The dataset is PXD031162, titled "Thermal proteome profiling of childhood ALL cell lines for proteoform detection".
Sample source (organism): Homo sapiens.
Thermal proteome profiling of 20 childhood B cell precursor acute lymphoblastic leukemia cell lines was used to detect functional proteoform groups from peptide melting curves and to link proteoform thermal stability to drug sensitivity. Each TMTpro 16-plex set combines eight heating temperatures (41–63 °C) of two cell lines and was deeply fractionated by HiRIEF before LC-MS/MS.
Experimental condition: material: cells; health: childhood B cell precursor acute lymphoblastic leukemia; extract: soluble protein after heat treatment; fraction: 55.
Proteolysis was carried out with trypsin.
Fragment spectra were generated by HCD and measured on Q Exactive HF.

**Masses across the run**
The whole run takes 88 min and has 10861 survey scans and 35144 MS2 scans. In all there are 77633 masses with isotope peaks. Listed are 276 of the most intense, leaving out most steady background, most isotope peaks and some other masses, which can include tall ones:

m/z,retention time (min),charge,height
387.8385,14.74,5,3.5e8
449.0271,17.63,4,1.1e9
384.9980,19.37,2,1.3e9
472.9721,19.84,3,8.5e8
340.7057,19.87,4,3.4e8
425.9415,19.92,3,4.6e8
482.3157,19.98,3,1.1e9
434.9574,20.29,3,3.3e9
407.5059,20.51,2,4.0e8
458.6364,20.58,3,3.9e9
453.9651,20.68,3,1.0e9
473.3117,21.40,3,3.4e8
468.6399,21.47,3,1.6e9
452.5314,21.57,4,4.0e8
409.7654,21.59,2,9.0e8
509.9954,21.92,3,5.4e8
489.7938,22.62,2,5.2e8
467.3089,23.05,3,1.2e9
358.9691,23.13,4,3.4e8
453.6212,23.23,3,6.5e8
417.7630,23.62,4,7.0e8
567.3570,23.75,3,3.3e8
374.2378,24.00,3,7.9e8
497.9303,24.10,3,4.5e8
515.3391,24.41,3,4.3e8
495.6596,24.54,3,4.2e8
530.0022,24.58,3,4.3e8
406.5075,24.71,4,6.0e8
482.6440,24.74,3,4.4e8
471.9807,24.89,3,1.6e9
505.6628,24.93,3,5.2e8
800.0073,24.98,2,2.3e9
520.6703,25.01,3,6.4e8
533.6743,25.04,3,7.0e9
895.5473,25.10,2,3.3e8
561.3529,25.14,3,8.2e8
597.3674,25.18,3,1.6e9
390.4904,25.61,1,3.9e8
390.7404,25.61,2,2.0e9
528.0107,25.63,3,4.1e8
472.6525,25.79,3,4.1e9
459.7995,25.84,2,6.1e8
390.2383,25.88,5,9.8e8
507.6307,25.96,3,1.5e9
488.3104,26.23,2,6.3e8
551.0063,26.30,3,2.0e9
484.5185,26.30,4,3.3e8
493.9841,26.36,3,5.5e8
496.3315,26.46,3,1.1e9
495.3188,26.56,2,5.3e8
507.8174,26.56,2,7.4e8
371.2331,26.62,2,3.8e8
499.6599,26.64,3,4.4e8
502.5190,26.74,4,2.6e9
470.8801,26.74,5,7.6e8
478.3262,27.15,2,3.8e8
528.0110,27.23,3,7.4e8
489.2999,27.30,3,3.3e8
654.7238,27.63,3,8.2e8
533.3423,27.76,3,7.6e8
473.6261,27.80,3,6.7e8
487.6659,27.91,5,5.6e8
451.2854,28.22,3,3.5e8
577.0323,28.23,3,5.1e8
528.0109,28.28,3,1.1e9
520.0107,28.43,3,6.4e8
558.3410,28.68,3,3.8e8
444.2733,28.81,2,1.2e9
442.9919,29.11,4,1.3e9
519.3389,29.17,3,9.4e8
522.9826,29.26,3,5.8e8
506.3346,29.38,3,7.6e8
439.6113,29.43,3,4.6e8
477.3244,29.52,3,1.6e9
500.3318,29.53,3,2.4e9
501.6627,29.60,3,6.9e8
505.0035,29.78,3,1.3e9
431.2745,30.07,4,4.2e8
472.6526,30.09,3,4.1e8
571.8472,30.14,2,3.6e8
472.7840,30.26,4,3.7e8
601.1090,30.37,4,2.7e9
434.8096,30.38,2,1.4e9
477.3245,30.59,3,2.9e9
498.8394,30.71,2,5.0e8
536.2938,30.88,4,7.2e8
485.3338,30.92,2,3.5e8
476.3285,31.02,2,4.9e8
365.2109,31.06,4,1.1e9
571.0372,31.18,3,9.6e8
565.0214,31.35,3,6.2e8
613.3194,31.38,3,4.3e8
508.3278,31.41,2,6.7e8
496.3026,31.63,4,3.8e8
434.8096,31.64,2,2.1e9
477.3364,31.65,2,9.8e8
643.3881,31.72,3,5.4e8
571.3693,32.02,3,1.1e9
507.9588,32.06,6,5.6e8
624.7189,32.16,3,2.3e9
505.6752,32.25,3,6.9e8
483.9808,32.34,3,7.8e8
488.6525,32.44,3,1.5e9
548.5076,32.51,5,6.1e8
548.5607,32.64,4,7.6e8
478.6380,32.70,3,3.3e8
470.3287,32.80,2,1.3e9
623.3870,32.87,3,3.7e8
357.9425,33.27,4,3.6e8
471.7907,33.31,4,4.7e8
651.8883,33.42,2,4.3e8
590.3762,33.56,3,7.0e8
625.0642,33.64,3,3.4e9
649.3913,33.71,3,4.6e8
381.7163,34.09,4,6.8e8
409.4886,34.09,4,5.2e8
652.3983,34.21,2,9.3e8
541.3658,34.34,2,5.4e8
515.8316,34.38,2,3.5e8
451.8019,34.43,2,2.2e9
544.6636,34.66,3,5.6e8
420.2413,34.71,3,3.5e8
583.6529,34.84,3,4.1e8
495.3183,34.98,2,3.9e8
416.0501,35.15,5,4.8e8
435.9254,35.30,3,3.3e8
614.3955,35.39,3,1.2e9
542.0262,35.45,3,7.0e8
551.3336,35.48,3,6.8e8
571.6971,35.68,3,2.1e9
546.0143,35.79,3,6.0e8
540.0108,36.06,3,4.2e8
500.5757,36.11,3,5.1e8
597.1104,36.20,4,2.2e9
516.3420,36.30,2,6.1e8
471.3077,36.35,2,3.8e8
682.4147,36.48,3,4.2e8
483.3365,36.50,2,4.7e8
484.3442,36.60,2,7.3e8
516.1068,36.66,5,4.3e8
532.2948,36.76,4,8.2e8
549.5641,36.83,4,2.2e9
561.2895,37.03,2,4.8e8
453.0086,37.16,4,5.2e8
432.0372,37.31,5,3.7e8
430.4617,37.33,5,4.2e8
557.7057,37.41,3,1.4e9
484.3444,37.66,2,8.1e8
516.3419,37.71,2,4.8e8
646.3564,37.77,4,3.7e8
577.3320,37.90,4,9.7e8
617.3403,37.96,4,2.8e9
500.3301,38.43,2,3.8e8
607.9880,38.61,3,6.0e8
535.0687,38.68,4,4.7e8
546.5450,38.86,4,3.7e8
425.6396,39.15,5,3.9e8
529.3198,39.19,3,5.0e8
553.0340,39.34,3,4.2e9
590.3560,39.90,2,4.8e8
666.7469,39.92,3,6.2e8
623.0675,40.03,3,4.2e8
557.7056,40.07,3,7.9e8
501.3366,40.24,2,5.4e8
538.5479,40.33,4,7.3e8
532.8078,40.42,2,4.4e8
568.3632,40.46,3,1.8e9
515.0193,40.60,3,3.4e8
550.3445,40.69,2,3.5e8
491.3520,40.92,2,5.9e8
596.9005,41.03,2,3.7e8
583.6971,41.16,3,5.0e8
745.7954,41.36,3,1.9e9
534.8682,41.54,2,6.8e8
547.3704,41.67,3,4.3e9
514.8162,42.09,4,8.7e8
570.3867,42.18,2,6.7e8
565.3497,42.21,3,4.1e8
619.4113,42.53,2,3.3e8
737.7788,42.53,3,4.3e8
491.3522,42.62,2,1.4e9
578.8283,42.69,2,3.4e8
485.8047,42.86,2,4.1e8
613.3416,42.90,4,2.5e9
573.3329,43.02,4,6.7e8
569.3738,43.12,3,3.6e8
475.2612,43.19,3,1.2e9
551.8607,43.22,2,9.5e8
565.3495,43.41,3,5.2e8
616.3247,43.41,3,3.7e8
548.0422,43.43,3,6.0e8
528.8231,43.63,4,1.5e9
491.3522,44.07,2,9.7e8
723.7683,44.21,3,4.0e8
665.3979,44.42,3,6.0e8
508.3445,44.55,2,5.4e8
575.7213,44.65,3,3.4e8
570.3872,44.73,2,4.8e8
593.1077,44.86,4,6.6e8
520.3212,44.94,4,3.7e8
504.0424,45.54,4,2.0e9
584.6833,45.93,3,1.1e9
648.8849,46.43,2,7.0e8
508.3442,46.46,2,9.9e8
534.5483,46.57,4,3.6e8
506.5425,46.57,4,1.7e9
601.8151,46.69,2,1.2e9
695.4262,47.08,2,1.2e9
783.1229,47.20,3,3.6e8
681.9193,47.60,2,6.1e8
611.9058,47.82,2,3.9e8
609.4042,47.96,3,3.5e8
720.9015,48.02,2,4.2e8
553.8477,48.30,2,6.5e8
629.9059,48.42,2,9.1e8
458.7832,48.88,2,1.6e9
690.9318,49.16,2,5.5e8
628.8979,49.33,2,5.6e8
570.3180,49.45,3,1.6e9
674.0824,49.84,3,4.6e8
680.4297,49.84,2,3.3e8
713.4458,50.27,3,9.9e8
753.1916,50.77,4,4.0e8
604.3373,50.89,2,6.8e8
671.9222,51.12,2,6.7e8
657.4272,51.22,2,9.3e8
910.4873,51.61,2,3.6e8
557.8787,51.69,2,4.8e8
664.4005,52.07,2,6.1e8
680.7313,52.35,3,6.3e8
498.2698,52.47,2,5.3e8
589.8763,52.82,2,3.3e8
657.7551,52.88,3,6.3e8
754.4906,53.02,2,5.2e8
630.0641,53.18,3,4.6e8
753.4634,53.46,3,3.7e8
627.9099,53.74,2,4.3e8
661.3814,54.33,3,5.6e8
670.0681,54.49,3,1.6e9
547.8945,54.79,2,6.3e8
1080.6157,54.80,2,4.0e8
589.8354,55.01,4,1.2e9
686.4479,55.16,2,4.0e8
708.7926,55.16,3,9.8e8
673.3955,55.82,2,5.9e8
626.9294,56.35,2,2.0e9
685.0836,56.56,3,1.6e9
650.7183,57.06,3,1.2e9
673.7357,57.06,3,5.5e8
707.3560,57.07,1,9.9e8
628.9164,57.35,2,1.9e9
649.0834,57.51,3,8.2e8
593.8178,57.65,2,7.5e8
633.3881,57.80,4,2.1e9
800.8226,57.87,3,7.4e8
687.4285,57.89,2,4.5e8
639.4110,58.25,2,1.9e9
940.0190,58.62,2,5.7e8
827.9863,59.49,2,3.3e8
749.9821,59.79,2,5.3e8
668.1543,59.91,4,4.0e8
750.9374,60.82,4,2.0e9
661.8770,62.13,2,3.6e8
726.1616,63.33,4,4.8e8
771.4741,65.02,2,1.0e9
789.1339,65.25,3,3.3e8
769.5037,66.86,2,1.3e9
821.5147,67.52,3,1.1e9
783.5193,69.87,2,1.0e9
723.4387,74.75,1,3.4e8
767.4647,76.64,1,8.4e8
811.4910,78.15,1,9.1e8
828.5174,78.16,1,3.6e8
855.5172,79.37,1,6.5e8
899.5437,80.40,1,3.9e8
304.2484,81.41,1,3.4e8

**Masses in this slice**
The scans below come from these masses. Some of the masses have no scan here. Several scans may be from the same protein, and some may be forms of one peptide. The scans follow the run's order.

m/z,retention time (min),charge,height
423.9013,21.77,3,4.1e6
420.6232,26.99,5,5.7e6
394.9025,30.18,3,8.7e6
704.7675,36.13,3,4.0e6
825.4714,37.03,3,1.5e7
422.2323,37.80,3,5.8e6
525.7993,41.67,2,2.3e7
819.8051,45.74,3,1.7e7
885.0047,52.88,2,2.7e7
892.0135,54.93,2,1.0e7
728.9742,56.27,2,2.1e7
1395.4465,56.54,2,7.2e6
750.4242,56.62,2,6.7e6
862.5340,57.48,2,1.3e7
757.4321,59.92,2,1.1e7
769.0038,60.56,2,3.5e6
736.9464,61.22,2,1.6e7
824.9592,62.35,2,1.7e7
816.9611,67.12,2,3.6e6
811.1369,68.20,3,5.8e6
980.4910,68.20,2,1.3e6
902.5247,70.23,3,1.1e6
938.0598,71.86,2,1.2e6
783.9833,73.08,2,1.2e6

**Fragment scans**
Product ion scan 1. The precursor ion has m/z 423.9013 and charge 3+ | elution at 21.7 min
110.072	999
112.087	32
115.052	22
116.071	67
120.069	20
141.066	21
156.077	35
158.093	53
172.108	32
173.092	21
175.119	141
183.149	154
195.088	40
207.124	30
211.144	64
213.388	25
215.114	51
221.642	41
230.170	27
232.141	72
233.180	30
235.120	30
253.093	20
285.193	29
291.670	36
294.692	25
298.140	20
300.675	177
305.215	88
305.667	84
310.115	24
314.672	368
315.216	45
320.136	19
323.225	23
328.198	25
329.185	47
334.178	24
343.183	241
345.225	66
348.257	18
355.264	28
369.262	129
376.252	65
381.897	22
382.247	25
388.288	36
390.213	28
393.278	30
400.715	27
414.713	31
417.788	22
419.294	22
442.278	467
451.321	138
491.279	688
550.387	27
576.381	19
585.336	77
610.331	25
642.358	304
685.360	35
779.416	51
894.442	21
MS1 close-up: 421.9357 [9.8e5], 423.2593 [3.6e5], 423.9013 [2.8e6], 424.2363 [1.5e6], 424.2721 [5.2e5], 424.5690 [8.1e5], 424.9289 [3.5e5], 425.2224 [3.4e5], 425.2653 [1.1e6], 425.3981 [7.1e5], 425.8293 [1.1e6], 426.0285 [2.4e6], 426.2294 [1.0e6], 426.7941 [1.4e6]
Assignments: y1 = 175.119 | y2 = 232.141 | y3 = 345.225 | y4 = 442.278 | y4^2 = 221.642 | y5 = 585.336 | y6 = 642.358 | y7 = 779.416 | y7^2 = 390.213 | y8 = 894.442 | b1 = 376.252 | b2 = 491.279 | b3^2 = 314.672 | b4 = 685.360 | b4^2 = 343.183 | b5^2 = 414.713 | y1-NH3 = 158.093 | y2-NH3 = 215.114 | y3-NH3 = 328.198 | b3-H2O = 610.331 | b3-H2O^2 = 305.667 | b4-H2O^2 = 334.178 | a1 = 348.257 | int(PI-CO) = 183.149 | int(HG) = 195.088 | int(PI) = 211.144 | int(DH) = 253.093 | int(GE[Methyl]P) = 298.140 | int(DHG) = 310.115 | immonium H = 110.072 | immonium R-NH3 = 112.087 | intact tag = 305.215
Sequence: [TMTpro]-ADHGE[Methyl]PIGR
Match confidence: high, 90%
Source protein: Heat shock protein HSP 90-beta (HSP90AB1, P08238) (or a close relative)

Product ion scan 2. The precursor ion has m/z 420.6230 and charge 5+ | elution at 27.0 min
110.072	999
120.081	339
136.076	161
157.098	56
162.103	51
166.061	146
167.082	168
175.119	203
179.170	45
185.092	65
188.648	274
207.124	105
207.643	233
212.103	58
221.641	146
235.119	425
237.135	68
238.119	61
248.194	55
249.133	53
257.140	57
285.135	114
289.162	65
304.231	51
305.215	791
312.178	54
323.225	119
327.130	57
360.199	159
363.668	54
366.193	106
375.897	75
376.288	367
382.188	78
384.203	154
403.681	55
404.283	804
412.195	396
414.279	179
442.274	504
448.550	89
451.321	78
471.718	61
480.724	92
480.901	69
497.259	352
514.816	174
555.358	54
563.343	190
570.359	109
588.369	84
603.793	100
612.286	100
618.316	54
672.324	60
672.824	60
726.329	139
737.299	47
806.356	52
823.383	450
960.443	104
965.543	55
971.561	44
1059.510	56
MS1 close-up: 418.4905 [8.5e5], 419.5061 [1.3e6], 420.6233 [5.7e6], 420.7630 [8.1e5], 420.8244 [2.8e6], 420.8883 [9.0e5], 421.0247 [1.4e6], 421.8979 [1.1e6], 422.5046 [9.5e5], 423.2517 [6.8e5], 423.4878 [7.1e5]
Assignments: y1 = 175.119 | y2 = 289.162 | y3 = 360.199 | y4 = 497.259 | y4^2 = 249.133 | y5 = 612.286 | y6 = 726.329 | y6^2 = 363.668 | y7 = 823.383 | y7^2 = 412.195 | y8 = 960.443 | y8^2 = 480.724 | y9 = 1059.510 | y10^2 = 603.793 | y11^2 = 672.324 | y11^3 = 448.550 | y12^3 = 480.901 | b1 = 404.283 | b3 = 588.369 | y7-NH3 = 806.356 | y7-NH3^2 = 403.681 | y8-H2O^2 = 471.718 | b3-H2O = 570.359 | a1 = 376.288 | int(PS-CO) = 157.098 | int(PS-H2O) = 167.082 | int(PS) = 185.092 | int(PH-CO) = 207.124 | int(PN) = 212.103 | int(PH) = 235.119 | int(VH) = 237.135 | int(HF-CO) = 257.140 | int(HF) = 285.135 | int(PND) = 327.130 | int(PHF) = 382.188 | int(HFV) = 384.203 | int(PHFVH) = 618.316 | immonium H = 110.072 | immonium F = 120.081 | intact tag = 305.215 | y11^2 iso1 = 672.824
Sequence: [TMTpro]-VPSAPHFVHPNDHANR
Match confidence: very high, 99%
Source protein: Guanine nucleotide-binding protein-like 3-like protein (GNL3L, Q9NVN8)

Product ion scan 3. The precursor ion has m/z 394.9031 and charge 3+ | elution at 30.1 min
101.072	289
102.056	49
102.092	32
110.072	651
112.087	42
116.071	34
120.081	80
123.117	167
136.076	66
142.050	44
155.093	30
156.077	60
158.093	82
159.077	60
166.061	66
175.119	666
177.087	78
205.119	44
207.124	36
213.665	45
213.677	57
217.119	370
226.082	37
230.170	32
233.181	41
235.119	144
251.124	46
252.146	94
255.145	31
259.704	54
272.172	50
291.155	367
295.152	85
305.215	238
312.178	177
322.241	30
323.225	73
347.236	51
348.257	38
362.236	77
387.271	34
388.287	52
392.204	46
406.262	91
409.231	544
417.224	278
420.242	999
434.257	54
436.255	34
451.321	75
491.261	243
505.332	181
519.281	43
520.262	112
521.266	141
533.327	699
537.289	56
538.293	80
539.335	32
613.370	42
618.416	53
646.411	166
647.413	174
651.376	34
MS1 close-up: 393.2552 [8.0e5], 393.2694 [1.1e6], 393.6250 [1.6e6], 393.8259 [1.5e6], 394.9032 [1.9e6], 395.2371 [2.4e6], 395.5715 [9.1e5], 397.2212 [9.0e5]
Assignments: y1 = 175.119 | y2 = 312.178 | y3 = 409.231 | y3^2 = 205.119 | y4 = 537.289 | b1 = 420.242 | b2 = 533.327 | b3 = 646.411 | y1-NH3 = 158.093 | y2-NH3 = 295.152 | y3-NH3 = 392.204 | y4-H2O = 519.281 | y4-NH3 = 520.262 | a2 = 505.332 | a3 = 618.416 | int(PH-CO) = 207.124 | int(PH) = 235.119 | immonium Q = 101.072 | immonium H = 110.072 | immonium R-NH3 = 112.087 | intact tag = 305.215
Sequence: [TMTpro]-DLLQPHR
Match confidence: very high, 98%
Source protein: Protein O-glucosyltransferase 3 (POGLUT3, Q7Z4H8)

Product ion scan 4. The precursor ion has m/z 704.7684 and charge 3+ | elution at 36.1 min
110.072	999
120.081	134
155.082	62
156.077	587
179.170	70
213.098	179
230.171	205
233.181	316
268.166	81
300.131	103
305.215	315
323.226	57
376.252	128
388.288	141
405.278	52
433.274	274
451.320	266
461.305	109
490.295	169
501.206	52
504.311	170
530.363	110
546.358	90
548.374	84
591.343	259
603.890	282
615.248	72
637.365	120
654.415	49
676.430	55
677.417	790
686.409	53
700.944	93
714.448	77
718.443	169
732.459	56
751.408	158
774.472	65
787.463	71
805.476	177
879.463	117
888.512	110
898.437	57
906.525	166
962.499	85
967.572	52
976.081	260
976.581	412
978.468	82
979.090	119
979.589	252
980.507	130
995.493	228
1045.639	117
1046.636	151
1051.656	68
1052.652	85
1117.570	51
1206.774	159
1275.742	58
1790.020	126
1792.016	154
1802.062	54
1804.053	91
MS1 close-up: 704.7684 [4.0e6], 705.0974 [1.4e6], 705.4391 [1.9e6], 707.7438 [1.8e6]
Assignments: y1 = 451.320 | y3 = 677.417 | y5 = 1206.774 | y5^2 = 603.890 | y6^2 = 654.415 | b1 = 433.274 | b2 = 504.311 | b3 = 591.343 | b5 = 805.476 | b6 = 906.525 | b8^2 = 718.443 | y4-H2O^2 = 546.358 | b5-H2O = 787.463 | b6-H2O = 888.512 | a1 = 405.278 | int(TTPK[TMTpro]) = 732.459 | intact tag = 305.215
Sequence: [TMTpro]-QASITTPK[TMTpro]PEK[TMTpro]
Match confidence: very high, 99%
Source protein: Isoform 3 of Ubiquitin carboxyl-terminal hydrolase 16 (USP16, Q9Y5T5-3)

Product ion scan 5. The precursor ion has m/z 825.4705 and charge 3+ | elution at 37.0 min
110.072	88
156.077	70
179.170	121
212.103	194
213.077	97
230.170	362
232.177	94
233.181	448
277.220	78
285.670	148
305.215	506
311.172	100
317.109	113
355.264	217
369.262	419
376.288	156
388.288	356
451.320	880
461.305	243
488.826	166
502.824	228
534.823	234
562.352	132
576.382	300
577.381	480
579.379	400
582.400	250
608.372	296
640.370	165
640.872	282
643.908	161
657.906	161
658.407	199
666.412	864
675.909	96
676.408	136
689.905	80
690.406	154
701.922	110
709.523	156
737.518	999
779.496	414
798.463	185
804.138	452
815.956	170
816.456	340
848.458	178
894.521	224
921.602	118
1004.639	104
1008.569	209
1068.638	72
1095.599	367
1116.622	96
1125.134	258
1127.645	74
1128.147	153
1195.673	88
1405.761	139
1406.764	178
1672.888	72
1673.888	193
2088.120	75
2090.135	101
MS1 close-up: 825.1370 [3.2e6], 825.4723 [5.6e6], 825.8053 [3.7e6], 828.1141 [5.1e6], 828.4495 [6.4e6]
Assignments: y1 = 451.320 | y2 = 579.379 | y3 = 666.412 | y4 = 779.496 | y5 = 894.521 | y6 = 1008.569 | y7 = 1095.599 | y10 = 1405.761 | b1 = 737.518 | b1^2 = 369.262 | b3 = 921.602 | b3^2 = 461.305 | b4 = 1068.638 | b4^2 = 534.823 | b6^2 = 640.370 | b7^2 = 689.905 | y2-NH3 = 562.352 | y13-CH4SO = 1672.888 | b4-CH4SO = 1004.639 | a1 = 709.523 | int(PN) = 212.103 | int(PNV) = 311.172 | int(SND) = 317.109 | intact tag = 305.215 | b6^2 iso1 = 640.872 | b7^2 iso1 = 690.406 | y10 iso1 = 1406.764 | y13-CH4SO iso1 = 1673.888
Sequence: [TMTpro]-K[TMTpro]PSM[Oxidation]PNVSNDLSQK[TMTpro] as its M+1 isotope
Match confidence: very high, 99%
Source protein: CREB-binding protein (CREBBP, Q92793)

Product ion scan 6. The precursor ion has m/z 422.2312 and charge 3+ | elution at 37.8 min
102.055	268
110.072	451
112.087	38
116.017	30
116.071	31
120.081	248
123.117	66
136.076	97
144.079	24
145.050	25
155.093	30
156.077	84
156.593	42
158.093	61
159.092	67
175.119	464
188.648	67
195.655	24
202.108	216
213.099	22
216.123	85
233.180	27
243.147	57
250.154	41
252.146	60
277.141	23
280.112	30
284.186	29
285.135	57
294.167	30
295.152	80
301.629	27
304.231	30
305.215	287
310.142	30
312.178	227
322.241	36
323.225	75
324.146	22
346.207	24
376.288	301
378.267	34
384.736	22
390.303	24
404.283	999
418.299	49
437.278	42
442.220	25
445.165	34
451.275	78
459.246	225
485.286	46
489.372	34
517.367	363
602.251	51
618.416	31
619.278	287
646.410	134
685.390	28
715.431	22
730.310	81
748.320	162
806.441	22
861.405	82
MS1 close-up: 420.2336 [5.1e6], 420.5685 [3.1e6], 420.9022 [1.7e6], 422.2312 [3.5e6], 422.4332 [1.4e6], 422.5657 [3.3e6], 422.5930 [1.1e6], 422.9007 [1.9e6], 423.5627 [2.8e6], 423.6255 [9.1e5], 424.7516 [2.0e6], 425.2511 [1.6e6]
Assignments: y1 = 175.119 | y2 = 312.178 | y2^2 = 156.593 | y3 = 459.246 | y4 = 619.278 | y4^2 = 310.142 | y5 = 748.320 | y6 = 861.405 | b1 = 404.283 | b2 = 517.367 | b3 = 646.410 | b4 = 806.441 | y1-NH3 = 158.093 | y2-H2O = 294.167 | y2-NH3 = 295.152 | y3-NH3 = 442.220 | y4-NH3 = 602.251 | y4-NH3^2 = 301.629 | y5-H2O = 730.310 | a1 = 376.288 | a2 = 489.372 | a3 = 618.416 | int(FH) = 285.135 | int(C[Carbamidomethyl]FH) = 445.165 | immonium E = 102.055 | immonium H = 110.072 | immonium R-NH3 = 112.087 | immonium F = 120.081 | intact tag = 305.215
Sequence: [TMTpro]-VLEC[Carbamidomethyl]FHR
Match confidence: very high, 99%
Source protein: MAP kinase-activated protein kinase 3 (MAPKAPK3, Q16644)

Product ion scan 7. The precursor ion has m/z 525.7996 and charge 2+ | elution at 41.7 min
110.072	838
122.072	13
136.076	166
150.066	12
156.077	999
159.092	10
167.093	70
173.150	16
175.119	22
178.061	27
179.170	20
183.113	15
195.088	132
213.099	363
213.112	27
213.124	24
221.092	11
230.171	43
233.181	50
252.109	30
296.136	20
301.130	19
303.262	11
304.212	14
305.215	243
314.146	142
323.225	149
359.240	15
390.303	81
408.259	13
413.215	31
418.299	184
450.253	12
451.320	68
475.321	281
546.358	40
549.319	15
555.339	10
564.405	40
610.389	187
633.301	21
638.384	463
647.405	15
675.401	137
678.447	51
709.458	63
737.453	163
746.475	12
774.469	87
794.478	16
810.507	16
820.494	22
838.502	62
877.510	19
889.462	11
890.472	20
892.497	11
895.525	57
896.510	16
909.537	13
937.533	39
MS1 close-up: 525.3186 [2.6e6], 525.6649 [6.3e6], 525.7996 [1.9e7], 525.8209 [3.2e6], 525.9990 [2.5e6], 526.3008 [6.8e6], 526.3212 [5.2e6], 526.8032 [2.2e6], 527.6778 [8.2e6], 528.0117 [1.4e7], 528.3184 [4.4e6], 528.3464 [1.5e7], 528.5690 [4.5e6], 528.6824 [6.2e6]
Assignments: y1 = 156.077 | y2 = 213.099 | y3 = 314.146 | y4 = 413.215 | y6 = 633.301 | b1 = 418.299 | b2 = 475.321 | b3 = 638.384 | b4 = 737.453 | b5 = 838.502 | b6 = 895.525 | y2-H2O = 195.088 | y3-H2O = 296.136 | b5-H2O = 820.494 | b6-H2O = 877.510 | a1 = 390.303 | a3 = 610.389 | a4 = 709.458 | a5 = 810.507 | int(GY) = 221.092 | immonium H = 110.072 | immonium Y = 136.076 | intact tag = 305.215
Sequence: [TMTpro]-LGYVTGH
Match confidence: very high, 99%
Source protein: CREB-binding protein (CREBBP, Q92793)

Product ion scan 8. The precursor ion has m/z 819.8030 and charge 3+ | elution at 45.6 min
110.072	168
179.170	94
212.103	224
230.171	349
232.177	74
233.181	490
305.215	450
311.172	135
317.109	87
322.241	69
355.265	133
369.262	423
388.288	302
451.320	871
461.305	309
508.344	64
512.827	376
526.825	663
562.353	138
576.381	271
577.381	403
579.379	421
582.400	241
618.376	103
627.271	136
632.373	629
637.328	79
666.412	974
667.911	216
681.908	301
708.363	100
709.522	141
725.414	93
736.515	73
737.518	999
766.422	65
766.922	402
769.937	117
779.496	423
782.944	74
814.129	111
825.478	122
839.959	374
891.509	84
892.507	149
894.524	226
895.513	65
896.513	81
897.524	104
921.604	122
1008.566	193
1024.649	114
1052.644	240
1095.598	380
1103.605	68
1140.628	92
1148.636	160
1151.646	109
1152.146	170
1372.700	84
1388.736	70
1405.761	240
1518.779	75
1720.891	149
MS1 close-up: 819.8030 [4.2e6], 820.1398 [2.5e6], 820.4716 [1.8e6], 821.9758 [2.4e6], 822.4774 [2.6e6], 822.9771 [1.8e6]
Assignments: y1 = 451.320 | y2 = 579.379 | y3 = 666.412 | y4 = 779.496 | y5 = 894.524 | y6 = 1008.566 | y7 = 1095.598 | y10 = 1405.761 | y13 = 1720.891 | b1 = 737.518 | b1^2 = 369.262 | b3 = 921.604 | b3^2 = 461.305 | b4 = 1052.644 | b4^2 = 526.825 | b6^2 = 632.373 | b7^2 = 681.908 | b10^2 = 839.959 | y2-NH3 = 562.353 | y10-NH3 = 1388.736 | y11-H2O = 1518.779 | a1 = 709.522 | a4 = 1024.649 | precursor-NH3^3 = 814.129 | int(PN) = 212.103 | int(PNV) = 311.172 | int(SND) = 317.109 | int(PNVSND) = 627.271 | intact tag = 305.215
Sequence: [TMTpro]-K[TMTpro]PSMPNVSNDLSQK[TMTpro]
Match confidence: very high, 99%
Source protein: CREB-binding protein (CREBBP, Q92793)

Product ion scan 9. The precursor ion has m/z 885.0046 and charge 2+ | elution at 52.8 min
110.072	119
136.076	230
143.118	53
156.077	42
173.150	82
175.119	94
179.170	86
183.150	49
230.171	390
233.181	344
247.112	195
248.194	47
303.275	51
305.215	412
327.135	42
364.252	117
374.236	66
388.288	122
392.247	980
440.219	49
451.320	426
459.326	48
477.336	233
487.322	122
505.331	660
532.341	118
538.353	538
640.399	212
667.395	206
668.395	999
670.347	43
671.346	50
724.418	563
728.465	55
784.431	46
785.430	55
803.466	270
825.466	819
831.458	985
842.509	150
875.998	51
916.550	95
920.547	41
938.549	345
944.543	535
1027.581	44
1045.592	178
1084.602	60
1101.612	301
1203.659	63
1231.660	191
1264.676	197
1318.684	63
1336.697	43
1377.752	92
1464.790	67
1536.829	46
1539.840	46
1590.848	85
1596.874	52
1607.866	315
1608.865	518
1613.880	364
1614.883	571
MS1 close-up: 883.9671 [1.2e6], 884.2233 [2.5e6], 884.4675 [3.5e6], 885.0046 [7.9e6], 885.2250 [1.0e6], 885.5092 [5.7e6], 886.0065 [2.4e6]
Assignments: y1 = 451.320 | y2 = 538.353 | y3 = 667.395 | y4 = 724.418 | y5 = 825.466 | y6 = 938.549 | y7 = 1101.612 | y8 = 1264.676 | y9 = 1377.752 | b1 = 392.247 | b2 = 505.331 | b3 = 668.395 | b4 = 831.458 | b5 = 944.543 | b6 = 1045.592 | b8 = 1231.660 | b9 = 1318.684 | y6-H2O = 920.547 | b2-H2O = 487.322 | b6-H2O = 1027.581 | b7-H2O = 1084.602 | a1 = 364.252 | a2 = 477.336 | a3 = 640.399 | a4 = 803.466 | a5 = 916.550 | a8 = 1203.659 | precursor-H2O^2 = 875.998 | int(YY) = 327.135 | int(IYY) = 440.219 | immonium Y = 136.076 | intact tag = 305.215
Sequence: [TMTpro]-SIYYITGESK[TMTpro]
Match confidence: very high, 99%
Source protein: Heat shock protein HSP 90-beta (HSP90AB1, P08238) (or a close relative)

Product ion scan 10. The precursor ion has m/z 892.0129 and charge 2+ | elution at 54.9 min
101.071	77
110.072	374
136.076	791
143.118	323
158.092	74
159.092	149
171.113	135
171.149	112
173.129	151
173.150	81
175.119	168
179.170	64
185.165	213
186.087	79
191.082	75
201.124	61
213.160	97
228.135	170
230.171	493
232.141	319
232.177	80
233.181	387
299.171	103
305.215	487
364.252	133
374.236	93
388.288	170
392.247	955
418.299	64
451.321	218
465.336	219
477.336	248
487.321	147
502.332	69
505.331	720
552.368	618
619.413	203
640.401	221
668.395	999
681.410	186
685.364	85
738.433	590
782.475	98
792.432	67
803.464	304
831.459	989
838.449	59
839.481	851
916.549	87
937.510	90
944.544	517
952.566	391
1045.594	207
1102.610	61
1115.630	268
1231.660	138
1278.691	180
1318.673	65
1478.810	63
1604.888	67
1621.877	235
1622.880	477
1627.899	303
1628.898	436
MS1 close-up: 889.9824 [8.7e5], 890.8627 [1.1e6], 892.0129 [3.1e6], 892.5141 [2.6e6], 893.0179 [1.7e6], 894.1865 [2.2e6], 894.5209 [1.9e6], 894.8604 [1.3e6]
Assignments: -
Sequence: unassigned

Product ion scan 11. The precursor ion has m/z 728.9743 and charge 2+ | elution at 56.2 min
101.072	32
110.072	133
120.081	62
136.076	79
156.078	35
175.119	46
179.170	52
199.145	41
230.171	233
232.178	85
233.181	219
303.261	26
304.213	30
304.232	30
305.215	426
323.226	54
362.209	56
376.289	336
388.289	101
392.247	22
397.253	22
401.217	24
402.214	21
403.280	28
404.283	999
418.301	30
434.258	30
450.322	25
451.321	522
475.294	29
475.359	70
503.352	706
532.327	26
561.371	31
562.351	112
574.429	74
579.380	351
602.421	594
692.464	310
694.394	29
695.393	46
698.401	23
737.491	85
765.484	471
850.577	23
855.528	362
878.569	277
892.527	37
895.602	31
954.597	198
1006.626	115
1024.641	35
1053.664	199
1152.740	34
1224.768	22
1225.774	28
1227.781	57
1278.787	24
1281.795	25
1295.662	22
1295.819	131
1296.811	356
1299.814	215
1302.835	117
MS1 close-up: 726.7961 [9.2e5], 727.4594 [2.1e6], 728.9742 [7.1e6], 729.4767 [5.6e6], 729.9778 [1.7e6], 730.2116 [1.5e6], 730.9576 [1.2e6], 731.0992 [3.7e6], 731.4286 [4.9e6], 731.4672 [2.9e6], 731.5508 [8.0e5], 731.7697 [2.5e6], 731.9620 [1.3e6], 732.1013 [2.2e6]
Assignments: y1 = 451.321 | y2 = 579.380 | y3 = 692.464 | y4 = 855.528 | y5 = 954.597 | y6 = 1053.664 | b1 = 404.283 | b2 = 503.352 | b3 = 602.421 | b4 = 765.484 | b5 = 878.569 | b6 = 1006.626 | y2-H2O = 561.371 | y2-NH3 = 562.351 | a1 = 376.289 | a2 = 475.359 | a3 = 574.429 | a4 = 737.491 | a5 = 850.577 | int(VV) = 199.145 | int(VVY) = 362.209 | int(VVYL) = 475.294 | immonium Q = 101.072 | immonium Y = 136.076 | intact tag = 305.215
Sequence: [TMTpro]-VVVYLQK[TMTpro]
Match confidence: very high, 99%
Source protein: Dipeptidyl peptidase 1 (CTSC, P53634)

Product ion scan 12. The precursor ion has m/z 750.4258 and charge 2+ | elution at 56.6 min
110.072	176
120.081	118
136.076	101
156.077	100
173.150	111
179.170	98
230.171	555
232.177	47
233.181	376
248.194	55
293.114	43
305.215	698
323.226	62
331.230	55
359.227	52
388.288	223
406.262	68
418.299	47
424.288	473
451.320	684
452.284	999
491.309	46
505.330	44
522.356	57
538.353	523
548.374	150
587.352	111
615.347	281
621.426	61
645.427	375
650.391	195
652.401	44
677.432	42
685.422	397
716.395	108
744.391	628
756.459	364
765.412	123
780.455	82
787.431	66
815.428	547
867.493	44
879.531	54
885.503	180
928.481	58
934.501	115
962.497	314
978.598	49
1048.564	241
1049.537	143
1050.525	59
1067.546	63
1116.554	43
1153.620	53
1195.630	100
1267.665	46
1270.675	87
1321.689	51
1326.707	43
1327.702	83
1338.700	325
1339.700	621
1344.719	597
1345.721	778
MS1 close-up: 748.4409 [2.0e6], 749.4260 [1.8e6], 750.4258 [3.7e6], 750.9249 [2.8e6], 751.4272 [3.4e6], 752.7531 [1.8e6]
Assignments: y1 = 451.320 | y2 = 538.353 | y3 = 685.422 | y4 = 756.459 | y5 = 885.503 | y6 = 1048.564 | b1 = 452.284 | b2 = 615.347 | b3 = 744.391 | b4 = 815.428 | b5 = 962.497 | b6 = 1049.537 | y5-H2O = 867.493 | a1 = 424.288 | a2 = 587.352 | a3 = 716.395 | a4 = 787.431 | a5 = 934.501 | int(YE) = 293.114 | immonium F = 120.081 | immonium Y = 136.076 | intact tag = 305.215
Sequence: [TMTpro]-FYEAFSK[TMTpro]
Match confidence: very high, 99%
Source protein: Heat shock protein HSP 90-beta (HSP90AB1, P08238)

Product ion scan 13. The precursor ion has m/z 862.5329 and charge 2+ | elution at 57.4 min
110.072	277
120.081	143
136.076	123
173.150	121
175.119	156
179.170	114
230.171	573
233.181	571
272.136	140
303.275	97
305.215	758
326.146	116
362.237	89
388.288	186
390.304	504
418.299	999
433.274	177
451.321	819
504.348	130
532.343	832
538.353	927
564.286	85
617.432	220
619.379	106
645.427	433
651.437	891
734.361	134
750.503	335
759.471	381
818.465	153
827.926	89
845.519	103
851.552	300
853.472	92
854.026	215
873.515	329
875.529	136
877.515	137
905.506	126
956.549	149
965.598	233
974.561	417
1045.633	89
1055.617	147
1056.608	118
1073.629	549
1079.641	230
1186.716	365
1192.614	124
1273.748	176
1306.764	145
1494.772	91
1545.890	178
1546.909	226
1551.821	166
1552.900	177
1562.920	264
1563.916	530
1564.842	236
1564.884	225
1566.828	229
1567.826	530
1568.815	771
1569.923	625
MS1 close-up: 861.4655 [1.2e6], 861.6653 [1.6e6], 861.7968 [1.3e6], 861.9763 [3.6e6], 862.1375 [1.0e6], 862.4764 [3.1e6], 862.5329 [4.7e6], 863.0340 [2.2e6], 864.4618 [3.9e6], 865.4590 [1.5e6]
Assignments: y1 = 451.321 | y2 = 538.353 | y3 = 651.437 | y4 = 750.503 | y5 = 851.552 | y6 = 965.598 | y7 = 1079.641 | y9 = 1306.764 | b1 = 418.299 | b2 = 532.343 | b3 = 645.427 | b4 = 759.471 | b5 = 873.515 | b6 = 974.561 | b7 = 1073.629 | b8 = 1186.716 | b9 = 1273.748 | b6-H2O = 956.549 | b7-H2O = 1055.617 | b7-NH3 = 1056.608 | a1 = 390.304 | a2 = 504.348 | a3 = 617.432 | a5 = 845.519 | a7 = 1045.633 | precursor-NH3^2 = 854.026 | intact tag = 305.215
Sequence: [TMTpro]-LNLNNTVLSK[TMTpro]
Match confidence: very high, 99%
Source protein: Bifunctional glutamate/proline--tRNA ligase (EPRS1, P07814)

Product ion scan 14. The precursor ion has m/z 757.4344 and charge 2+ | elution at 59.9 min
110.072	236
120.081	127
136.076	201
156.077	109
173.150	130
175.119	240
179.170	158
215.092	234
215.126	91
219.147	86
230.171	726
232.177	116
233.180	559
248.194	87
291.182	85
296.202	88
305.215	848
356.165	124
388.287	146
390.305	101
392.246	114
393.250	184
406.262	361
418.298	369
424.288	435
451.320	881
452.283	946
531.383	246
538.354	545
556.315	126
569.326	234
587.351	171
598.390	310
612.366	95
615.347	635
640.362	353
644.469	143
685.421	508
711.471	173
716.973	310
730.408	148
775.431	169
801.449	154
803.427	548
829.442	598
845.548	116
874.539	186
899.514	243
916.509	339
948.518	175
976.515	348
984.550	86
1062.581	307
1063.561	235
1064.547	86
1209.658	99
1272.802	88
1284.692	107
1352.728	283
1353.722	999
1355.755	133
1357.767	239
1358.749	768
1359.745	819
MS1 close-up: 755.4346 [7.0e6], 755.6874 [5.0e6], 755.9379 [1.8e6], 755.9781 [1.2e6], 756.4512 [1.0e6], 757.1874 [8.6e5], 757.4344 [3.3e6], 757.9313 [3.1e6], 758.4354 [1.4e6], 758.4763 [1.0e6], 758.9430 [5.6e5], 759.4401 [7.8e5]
Against scan 12, the neutral mass is about 14.02 Da heavier. Recurring here: scan 12's b1, b2, y1, y2 and y3. Shifted by that mass: that scan's b4 to 829.442, b5 to 976.515, y5 to 899.514, y6 to 1062.581.
Assignments: y1 = 451.320 | y2 = 538.354 | y3 = 685.421 | y5 = 899.514 | y6 = 1062.581 | b1 = 452.283 | b2 = 615.347 | b4 = 829.442 | b5 = 976.515 | a1 = 424.288 | a2 = 587.351 | a3 = 730.408 | a4 = 801.449 | a5 = 948.518 | immonium F = 120.081 | immonium Y = 136.076 | intact tag = 305.215
Sequence: [TMTpro]-FYE[Methyl]AFSK[TMTpro]
Match confidence: high, 85%
Source protein: Heat shock protein HSP 90-beta (HSP90AB1, P08238)

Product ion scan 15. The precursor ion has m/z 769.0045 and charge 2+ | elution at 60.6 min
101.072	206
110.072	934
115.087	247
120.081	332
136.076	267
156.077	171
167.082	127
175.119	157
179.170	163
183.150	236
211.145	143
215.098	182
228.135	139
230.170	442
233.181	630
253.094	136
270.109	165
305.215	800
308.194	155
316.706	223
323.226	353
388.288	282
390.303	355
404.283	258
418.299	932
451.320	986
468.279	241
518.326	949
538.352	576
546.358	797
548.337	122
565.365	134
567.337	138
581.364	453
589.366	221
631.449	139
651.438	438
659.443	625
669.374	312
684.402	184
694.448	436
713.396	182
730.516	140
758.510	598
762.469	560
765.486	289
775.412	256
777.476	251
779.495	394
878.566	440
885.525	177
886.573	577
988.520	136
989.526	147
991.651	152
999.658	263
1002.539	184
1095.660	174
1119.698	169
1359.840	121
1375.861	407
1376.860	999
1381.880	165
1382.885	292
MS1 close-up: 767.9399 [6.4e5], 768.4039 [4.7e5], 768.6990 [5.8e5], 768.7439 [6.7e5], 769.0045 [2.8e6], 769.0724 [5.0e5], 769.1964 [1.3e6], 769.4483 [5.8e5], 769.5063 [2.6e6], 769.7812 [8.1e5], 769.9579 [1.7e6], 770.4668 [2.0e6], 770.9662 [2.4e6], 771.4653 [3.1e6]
Assignments: y1 = 451.320 | y2 = 538.352 | y3 = 651.438 | y4 = 779.495 | y5 = 878.566 | y6 = 991.651 | y7 = 1119.698 | b1 = 418.299 | b2 = 546.358 | b3 = 659.443 | b4 = 758.510 | b5 = 886.573 | b6 = 999.658 | y4-NH3 = 762.469 | a1 = 390.303 | a3 = 631.449 | a4 = 730.516 | immonium Q = 101.072 | intact tag = 305.215
Sequence: [TMTpro]-LQLVQLSK[TMTpro]
Match confidence: very high, 99%
Source protein: Protein O-glucosyltransferase 3 (POGLUT3, Q7Z4H8)

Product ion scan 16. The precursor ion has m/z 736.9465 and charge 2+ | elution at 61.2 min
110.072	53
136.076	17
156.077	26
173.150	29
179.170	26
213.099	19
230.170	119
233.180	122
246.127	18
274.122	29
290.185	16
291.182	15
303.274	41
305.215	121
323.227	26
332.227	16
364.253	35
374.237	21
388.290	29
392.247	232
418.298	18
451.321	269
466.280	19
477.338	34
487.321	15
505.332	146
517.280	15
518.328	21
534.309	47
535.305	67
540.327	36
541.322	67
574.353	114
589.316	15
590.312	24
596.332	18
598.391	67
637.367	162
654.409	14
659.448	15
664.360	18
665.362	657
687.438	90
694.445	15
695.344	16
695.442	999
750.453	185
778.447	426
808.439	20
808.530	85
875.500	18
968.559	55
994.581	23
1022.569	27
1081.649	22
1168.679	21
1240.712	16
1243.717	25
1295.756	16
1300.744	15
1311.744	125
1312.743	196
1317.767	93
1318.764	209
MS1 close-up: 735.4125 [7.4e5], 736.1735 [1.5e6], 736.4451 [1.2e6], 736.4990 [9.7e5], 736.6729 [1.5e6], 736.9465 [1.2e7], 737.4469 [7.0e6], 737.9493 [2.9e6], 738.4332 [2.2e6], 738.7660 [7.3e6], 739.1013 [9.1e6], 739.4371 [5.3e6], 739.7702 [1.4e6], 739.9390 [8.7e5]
Assignments: y1 = 451.321 | y2 = 598.391 | y3 = 695.442 | y4 = 808.530 | y5 = 968.559 | y6 = 1081.649 | y6^2 = 541.322 | b1 = 392.247 | b2 = 505.332 | b3 = 665.362 | b4 = 778.447 | b5 = 875.500 | b6 = 1022.569 | b2-H2O = 487.321 | a1 = 364.253 | a2 = 477.338 | a3 = 637.367 | a4 = 750.453 | int(LC[Carbamidomethyl]-CO) = 246.127 | int(LC[Carbamidomethyl]) = 274.122 | intact tag = 305.215
Sequence: [TMTpro]-SLC[Carbamidomethyl]IPFK[TMTpro]
Match confidence: very high, 99%
Source protein: Bifunctional glutamate/proline--tRNA ligase (EPRS1, P07814)

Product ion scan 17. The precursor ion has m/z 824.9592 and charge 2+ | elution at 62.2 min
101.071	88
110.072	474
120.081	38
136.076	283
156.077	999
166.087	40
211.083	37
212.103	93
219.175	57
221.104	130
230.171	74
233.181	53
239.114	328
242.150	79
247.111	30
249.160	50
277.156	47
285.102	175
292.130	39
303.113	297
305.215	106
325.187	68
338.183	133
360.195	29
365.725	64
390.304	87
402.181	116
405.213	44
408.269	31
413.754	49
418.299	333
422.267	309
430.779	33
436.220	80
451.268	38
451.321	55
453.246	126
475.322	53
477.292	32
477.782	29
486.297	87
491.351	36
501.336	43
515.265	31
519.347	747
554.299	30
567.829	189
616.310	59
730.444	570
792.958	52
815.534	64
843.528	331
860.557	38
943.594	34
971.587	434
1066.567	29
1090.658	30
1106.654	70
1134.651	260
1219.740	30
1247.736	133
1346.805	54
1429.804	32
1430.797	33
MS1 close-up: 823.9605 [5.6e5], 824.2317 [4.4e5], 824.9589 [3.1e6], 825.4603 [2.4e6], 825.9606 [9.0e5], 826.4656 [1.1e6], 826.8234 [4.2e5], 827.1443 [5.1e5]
Assignments: y1 = 156.077 | y2 = 303.113 | y3 = 402.181 | y4 = 515.265 | y10^2 = 616.310 | b1 = 418.299 | b2 = 519.347 | b4 = 730.444 | b5 = 843.528 | b6 = 971.587 | b7 = 1134.651 | b8 = 1247.736 | b9 = 1346.805 | y2-CH4SO = 239.114 | y2-H2O = 285.102 | y3-CH4SO = 338.183 | y4-CH4SO = 451.268 | y9-CH4SO = 1066.567 | b2-H2O = 501.336 | a1 = 390.304 | a2 = 491.351 | a5 = 815.534 | a6 = 943.594 | a7 = 1106.654 | a8 = 1219.740 | precursor-CH4SO^2 = 792.958 | int(PN) = 212.103 | int(LQ) = 242.150 | int(VM[Oxidation]) = 247.111 | int(YI-CO) = 249.160 | int(YI) = 277.156 | int(QY) = 292.130 | int(PNL) = 325.187 | int(IVM[Oxidation]) = 360.195 | int(LQY) = 405.213 | int(PNLQ) = 453.246 | immonium Q = 101.071 | immonium H = 110.072 | immonium Y = 136.076 | intact tag = 305.215
Sequence: [TMTpro]-LTPNLQYIVM[Oxidation]H
Match confidence: very high, 99%
Source protein: Rab proteins geranylgeranyltransferase component A 1 (CHM, P24386)

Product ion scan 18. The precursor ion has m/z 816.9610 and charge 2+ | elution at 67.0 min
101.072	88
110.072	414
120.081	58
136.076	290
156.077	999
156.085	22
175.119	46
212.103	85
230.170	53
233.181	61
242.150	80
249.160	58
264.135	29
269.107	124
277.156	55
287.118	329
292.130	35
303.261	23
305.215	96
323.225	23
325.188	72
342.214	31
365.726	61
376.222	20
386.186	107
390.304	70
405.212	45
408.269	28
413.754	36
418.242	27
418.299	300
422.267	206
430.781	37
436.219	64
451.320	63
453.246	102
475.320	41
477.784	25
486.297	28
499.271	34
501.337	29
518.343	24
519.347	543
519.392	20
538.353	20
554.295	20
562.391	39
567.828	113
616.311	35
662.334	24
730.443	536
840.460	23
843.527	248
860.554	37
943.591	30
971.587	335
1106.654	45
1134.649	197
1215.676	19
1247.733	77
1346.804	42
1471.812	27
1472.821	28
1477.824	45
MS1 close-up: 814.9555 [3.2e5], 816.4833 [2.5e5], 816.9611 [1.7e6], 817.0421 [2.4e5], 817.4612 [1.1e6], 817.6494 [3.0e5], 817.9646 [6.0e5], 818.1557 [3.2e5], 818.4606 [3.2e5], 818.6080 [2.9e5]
Compared with scan 17, this peptide measures about 16.00 Da lighter. Shared peaks include that scan's b2, b4, b5, b6, b7, b8, b9 and y1. Moved by the same mass: scan 17's y2 to 287.118, y3 to 386.186, y4 to 499.271.
Assignments: y1 = 156.077 | y2 = 287.118 | y3 = 386.186 | y4 = 499.271 | y5 = 662.334 | b1 = 418.299 | b2 = 519.347 | b4 = 730.443 | b5 = 843.527 | b6 = 971.587 | b7 = 1134.649 | b8 = 1247.733 | b9 = 1346.804 | y2-H2O = 269.107 | b2-H2O = 501.337 | a1 = 390.304 | a6 = 943.591 | a7 = 1106.654 | int(PN) = 212.103 | int(LQ) = 242.150 | int(YI-CO) = 249.160 | int(QY-CO) = 264.135 | int(YI) = 277.156 | int(QY) = 292.130 | int(PNL) = 325.188 | int(YIV) = 376.222 | int(LQY) = 405.212 | int(PNLQ) = 453.246 | int(PNLQY) = 616.311 | immonium Q = 101.072 | immonium H = 110.072 | immonium Y = 136.076 | intact tag = 305.215
Sequence: [TMTpro]-LTPNLQYIVMH
Match confidence: very high, 99%
Source protein: Rab proteins geranylgeranyltransferase component A 1 (CHM, P24386)

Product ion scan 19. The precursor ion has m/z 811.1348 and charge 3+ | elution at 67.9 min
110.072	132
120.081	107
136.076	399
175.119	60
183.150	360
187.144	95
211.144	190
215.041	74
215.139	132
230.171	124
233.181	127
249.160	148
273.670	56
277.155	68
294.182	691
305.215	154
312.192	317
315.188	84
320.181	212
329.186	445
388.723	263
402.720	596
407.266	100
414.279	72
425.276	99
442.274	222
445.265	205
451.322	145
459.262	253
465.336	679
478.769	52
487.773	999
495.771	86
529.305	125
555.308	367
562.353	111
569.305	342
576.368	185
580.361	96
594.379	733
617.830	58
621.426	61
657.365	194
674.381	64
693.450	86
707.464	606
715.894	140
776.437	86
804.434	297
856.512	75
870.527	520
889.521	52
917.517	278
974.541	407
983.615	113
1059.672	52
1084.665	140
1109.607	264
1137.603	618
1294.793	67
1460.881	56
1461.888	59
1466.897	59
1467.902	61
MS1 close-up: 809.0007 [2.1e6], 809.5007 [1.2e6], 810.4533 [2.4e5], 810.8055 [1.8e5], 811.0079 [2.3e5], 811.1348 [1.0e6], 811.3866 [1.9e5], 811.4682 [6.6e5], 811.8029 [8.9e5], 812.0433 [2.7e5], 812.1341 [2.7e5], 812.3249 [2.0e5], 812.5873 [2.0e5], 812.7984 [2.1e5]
Assignments: y1 = 451.322 | y2 = 594.379 | y3 = 707.464 | y4 = 870.527 | y5 = 983.615 | y6 = 1084.665 | y8 = 1294.793 | b1 = 442.274 | b2 = 529.305 | b3 = 657.365 | b3^2 = 329.186 | b4 = 804.434 | b4^2 = 402.720 | b5 = 917.517 | b5^2 = 459.262 | b6 = 974.541 | b6^2 = 487.773 | b7 = 1137.603 | b7^2 = 569.305 | b8^2 = 617.830 | y2-H2O = 576.368 | b3-H2O^2 = 320.181 | b6-H2O^2 = 478.769 | b10-H2O^2 = 715.894 | a1 = 414.279 | a4 = 776.437 | a5 = 889.521 | a7 = 1109.607 | int(PI-CO) = 183.150 | int(IT-CO) = 187.144 | int(PI) = 211.144 | int(IT) = 215.139 | int(LY-CO) = 249.160 | int(LY) = 277.155 | int(PIT-H2O) = 294.182 | int(PIT) = 312.192 | int(PITL) = 425.276 | immonium H = 110.072 | immonium F = 120.081 | immonium Y = 136.076 | intact tag = 305.215
Sequence: [TMTpro]-HSQFIGYPITLYLE[Methyl]K[TMTpro]
Match confidence: moderate, 65%
Competing matches: [TMTpro]-HSQFLGYPITLYLE[Methyl]K[TMTpro] (very low, 25%)
I/L variants: identical fragment masses.
Source protein: Heat shock protein HSP 90-beta (HSP90AB1, P08238) (or a close relative)

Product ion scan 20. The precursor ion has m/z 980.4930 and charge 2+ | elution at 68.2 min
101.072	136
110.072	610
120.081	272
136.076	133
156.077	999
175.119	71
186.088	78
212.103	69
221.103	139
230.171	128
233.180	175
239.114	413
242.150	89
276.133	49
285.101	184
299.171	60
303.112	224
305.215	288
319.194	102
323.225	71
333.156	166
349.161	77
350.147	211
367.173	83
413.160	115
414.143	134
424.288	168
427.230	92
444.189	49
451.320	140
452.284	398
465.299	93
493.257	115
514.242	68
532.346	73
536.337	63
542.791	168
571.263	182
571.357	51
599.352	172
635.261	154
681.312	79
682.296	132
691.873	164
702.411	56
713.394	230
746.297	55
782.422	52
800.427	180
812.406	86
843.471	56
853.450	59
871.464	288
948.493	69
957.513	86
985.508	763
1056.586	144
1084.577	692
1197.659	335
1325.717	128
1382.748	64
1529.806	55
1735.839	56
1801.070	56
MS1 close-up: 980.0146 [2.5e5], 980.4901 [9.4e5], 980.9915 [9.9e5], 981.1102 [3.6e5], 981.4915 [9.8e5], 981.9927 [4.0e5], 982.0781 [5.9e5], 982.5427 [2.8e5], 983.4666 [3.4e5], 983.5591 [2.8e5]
Assignments: y1 = 156.077 | y2 = 303.112 | y5 = 635.261 | y12^2 = 681.312 | b1 = 452.284 | b2 = 599.352 | b3 = 713.394 | b4 = 800.427 | b5 = 871.464 | b6 = 985.508 | b7 = 1084.577 | b8 = 1197.659 | b9 = 1325.717 | b10 = 1382.748 | b11 = 1529.806 | y2-CH4SO = 239.114 | y2-H2O = 285.101 | y3-CH4SO = 367.173 | y3-H2O = 413.160 | y3-NH3 = 414.143 | y4-CH4SO = 514.242 | y5-CH4SO = 571.263 | y6-NH3 = 746.297 | y7-CH4SO = 812.406 | b4-H2O = 782.422 | b5-H2O = 853.450 | a1 = 424.288 | a2 = 571.357 | a5 = 843.471 | a6 = 957.513 | a7 = 1056.586 | precursor-CH4SO^2 = 948.493 | int(AN) = 186.088 | int(LQ) = 242.150 | int(FQ) = 276.133 | int(LQG) = 299.171 | int(QGF) = 333.156 | immonium Q = 101.072 | immonium H = 110.072 | immonium F = 120.081 | intact tag = 305.215
Sequence: [TMTpro]-FFNSANVLQGFQM[Oxidation]H
Match confidence: very high, 99%
Source protein: MAP kinase-activating death domain protein (MADD, Q8WXG6)

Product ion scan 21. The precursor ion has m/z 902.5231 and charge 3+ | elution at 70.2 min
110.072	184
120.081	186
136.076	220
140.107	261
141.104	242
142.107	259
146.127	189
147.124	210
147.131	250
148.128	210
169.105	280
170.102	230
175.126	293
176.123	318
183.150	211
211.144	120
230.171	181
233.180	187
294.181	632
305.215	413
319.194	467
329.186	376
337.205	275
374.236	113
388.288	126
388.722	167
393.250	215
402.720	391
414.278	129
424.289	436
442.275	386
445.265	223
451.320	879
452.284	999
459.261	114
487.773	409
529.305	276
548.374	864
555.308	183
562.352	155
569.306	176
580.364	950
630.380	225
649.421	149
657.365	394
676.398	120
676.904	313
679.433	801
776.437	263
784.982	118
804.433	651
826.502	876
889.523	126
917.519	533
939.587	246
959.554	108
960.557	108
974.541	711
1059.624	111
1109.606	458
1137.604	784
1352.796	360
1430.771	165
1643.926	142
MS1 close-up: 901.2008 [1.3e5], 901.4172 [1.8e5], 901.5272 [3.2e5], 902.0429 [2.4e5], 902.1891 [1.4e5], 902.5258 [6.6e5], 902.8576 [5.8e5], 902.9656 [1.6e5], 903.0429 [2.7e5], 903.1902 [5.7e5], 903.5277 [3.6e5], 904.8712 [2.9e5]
Assignments: b1 = 442.275 | b2 = 529.305 | b3 = 657.365 | b3^2 = 329.186 | b4 = 804.433 | b4^2 = 402.720 | b5 = 917.519 | b5^2 = 459.261 | b6 = 974.541 | b6^2 = 487.773 | b7 = 1137.604 | b7^2 = 569.306 | b10-H2O = 1430.771 | a1 = 414.278 | a4 = 776.437 | a5 = 889.523 | a7 = 1109.606 | immonium H = 110.072 | immonium F = 120.081 | immonium Y = 136.076 | intact tag = 305.215
Sequence: [TMTpro]-HSQFIGYPITLYLEK[TMTpro]ER as its M+3 isotope
Match confidence: very low, 30%
Competing matches: [TMTpro]-HSQFLGYPITLYLEK[TMTpro]ER as its M+3 isotope (very low, 10%)
I/L variants: identical fragment masses.
Source protein: Heat shock protein HSP 90-beta (HSP90AB1, P08238) (or a close relative), if the peptide is right

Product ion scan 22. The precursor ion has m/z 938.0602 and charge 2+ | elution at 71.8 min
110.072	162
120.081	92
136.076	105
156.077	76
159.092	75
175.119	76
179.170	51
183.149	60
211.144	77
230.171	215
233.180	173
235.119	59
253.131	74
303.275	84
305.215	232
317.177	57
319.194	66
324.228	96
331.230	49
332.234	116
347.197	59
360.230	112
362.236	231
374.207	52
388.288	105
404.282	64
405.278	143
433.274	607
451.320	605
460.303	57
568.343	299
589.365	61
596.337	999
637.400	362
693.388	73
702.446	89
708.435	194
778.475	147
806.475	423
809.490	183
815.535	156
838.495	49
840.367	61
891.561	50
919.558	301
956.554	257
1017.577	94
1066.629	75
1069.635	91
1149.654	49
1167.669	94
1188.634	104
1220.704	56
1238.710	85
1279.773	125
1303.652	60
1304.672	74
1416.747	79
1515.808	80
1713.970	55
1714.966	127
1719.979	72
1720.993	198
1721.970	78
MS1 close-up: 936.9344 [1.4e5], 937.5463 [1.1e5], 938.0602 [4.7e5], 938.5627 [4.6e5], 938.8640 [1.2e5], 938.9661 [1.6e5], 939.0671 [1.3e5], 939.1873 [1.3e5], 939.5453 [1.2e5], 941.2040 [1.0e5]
Assignments: y1 = 451.320 | y2 = 637.400 | y3 = 708.435 | y4 = 809.490 | y5 = 956.554 | y6 = 1069.635 | y8 = 1279.773 | b1 = 362.236 | b2 = 433.274 | b3 = 596.337 | b4 = 693.388 | b5 = 806.475 | b6 = 919.558 | b7 = 1066.629 | b8 = 1167.669 | b9 = 1238.710 | b8-H2O = 1149.654 | b9-H2O = 1220.704 | a2 = 405.278 | a3 = 568.343 | a5 = 778.475 | a6 = 891.561 | int(PI-CO) = 183.149 | int(PI) = 211.144 | int(PII) = 324.228 | int(YPI) = 374.207 | immonium F = 120.081 | immonium Y = 136.076 | immonium W = 159.092 | intact tag = 305.215
Sequence: [TMTpro]-GAYPIIFTAWK[TMTpro]
Match confidence: very high, 99%
Source protein: Armadillo repeat-containing protein 6 (ARMC6, Q6NXE6)

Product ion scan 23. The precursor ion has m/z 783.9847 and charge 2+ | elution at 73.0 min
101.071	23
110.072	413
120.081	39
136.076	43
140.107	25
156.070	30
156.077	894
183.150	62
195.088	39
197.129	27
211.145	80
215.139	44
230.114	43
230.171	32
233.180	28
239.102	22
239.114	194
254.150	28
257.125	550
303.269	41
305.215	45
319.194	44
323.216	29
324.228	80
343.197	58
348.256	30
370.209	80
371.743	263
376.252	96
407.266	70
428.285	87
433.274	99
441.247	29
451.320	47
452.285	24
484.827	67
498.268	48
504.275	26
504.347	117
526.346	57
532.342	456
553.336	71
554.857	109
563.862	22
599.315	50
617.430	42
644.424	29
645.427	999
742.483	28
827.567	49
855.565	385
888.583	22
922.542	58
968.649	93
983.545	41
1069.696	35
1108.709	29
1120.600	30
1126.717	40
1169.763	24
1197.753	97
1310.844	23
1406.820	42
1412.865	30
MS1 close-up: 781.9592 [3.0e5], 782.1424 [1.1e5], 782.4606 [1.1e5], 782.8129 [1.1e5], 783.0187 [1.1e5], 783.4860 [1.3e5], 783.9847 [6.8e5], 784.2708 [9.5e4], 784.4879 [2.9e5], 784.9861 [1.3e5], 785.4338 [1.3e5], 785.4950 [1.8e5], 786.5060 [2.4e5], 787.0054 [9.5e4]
Assignments: y1 = 156.077 | y2 = 257.125 | y3 = 370.209 | y4 = 441.247 | y5 = 498.268 | y6 = 599.315 | y9 = 922.542 | b1 = 376.252 | b2 = 433.274 | b3 = 532.342 | b4 = 645.427 | b5 = 742.483 | b6 = 855.565 | b7 = 968.649 | b8 = 1069.696 | b9 = 1126.717 | b10 = 1197.753 | b11 = 1310.844 | y2-H2O = 239.114 | b9-H2O = 1108.709 | a1 = 348.256 | a3 = 504.347 | a4 = 617.430 | a6 = 827.567 | a10 = 1169.763 | int(LP-CO) = 183.150 | int(LT-H2O) = 197.129 | int(LP) = 211.145 | int(LT) = 215.139 | int(TGA) = 230.114 | int(LPL) = 324.228 | int(LTGA) = 343.197 | int(PLLTGA) = 553.336 | immonium H = 110.072 | intact tag = 305.215
Sequence: [TMTpro]-AGVLPLLTGAITH
Match confidence: very high, 99%
Source protein: Armadillo repeat-containing protein 6 (ARMC6, Q6NXE6)

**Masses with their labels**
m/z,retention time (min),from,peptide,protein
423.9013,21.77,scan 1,[TMTpro]-ADHGE[Methyl]PIGR,HSP90AB1 (or a close relative)
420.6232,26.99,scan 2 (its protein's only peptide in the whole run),[TMTpro]-VPSAPHFVHPNDHANR,GNL3L (rests on one peptide)
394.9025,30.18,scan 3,[TMTpro]-DLLQPHR,POGLUT3
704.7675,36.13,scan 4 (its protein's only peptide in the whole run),[TMTpro]-QASITTPK[TMTpro]PEK[TMTpro],USP16 (rests on one peptide)
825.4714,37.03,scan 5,[TMTpro]-K[TMTpro]PSM[Oxidation]PNVSNDLSQK[TMTpro] as its M+1 isotope,CREBBP
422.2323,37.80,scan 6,[TMTpro]-VLEC[Carbamidomethyl]FHR,MAPKAPK3
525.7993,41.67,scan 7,[TMTpro]-LGYVTGH,CREBBP
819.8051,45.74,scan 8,[TMTpro]-K[TMTpro]PSMPNVSNDLSQK[TMTpro],CREBBP
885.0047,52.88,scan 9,[TMTpro]-SIYYITGESK[TMTpro],HSP90AB1 (or a close relative)
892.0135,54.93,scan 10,no label,-
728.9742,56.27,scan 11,[TMTpro]-VVVYLQK[TMTpro],CTSC
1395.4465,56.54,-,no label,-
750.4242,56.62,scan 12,[TMTpro]-FYEAFSK[TMTpro],HSP90AB1
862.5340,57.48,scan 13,[TMTpro]-LNLNNTVLSK[TMTpro],EPRS1
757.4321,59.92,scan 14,[TMTpro]-FYE[Methyl]AFSK[TMTpro],HSP90AB1
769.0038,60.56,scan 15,[TMTpro]-LQLVQLSK[TMTpro],POGLUT3
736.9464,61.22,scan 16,[TMTpro]-SLC[Carbamidomethyl]IPFK[TMTpro],EPRS1
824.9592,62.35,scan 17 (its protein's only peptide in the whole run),[TMTpro]-LTPNLQYIVM[Oxidation]H,CHM (rests on one peptide)
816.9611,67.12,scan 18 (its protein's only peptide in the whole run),[TMTpro]-LTPNLQYIVMH,CHM (rests on one peptide)
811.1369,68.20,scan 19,[TMTpro]-HSQFIGYPITLYLE[Methyl]K[TMTpro] (I or L uncertain),HSP90AB1 (or a close relative)
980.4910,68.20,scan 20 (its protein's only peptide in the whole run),[TMTpro]-FFNSANVLQGFQM[Oxidation]H,MADD (rests on one peptide)
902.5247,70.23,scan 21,[TMTpro]-HSQFIGYPITLYLEK[TMTpro]ER as its M+3 isotope (only a guess),"HSP90AB1 (or a close relative), if the peptide is right"
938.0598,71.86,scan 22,[TMTpro]-GAYPIIFTAWK[TMTpro],ARMC6
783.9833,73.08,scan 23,[TMTpro]-AGVLPLLTGAITH,ARMC6

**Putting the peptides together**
- Scans 1, 9, 12, 14 and 19: 4 peptides of Heat shock protein HSP 90-beta (HSP90AB1, P08238). These scans cover residues 169-177, 205-219, 429-435 and 482-491 of its 724 residues. 3 of the peptides could also come from a close relative. Scan 21 may belong here too.
- Scans 3 and 15: 2 peptides of Protein O-glucosyltransferase 3 (POGLUT3, Q7Z4H8). These scans cover residues 323-330 and 450-456 of its 507 residues.
- Scans 5, 7 and 8: 2 peptides of CREB-binding protein (CREBBP, Q92793). These scans cover residues 1464-1470 and 1607-1620 of its 2442 residues.
- Scans 13 and 16: 2 peptides of Bifunctional glutamate/proline--tRNA ligase (EPRS1, P07814). These scans cover residues 426-435 and 1478-1484 of its 1512 residues.
- Scans 22 and 23: 2 peptides of Armadillo repeat-containing protein 6 (ARMC6, Q6NXE6). These scans cover residues 135-145 and 219-231 of its 501 residues.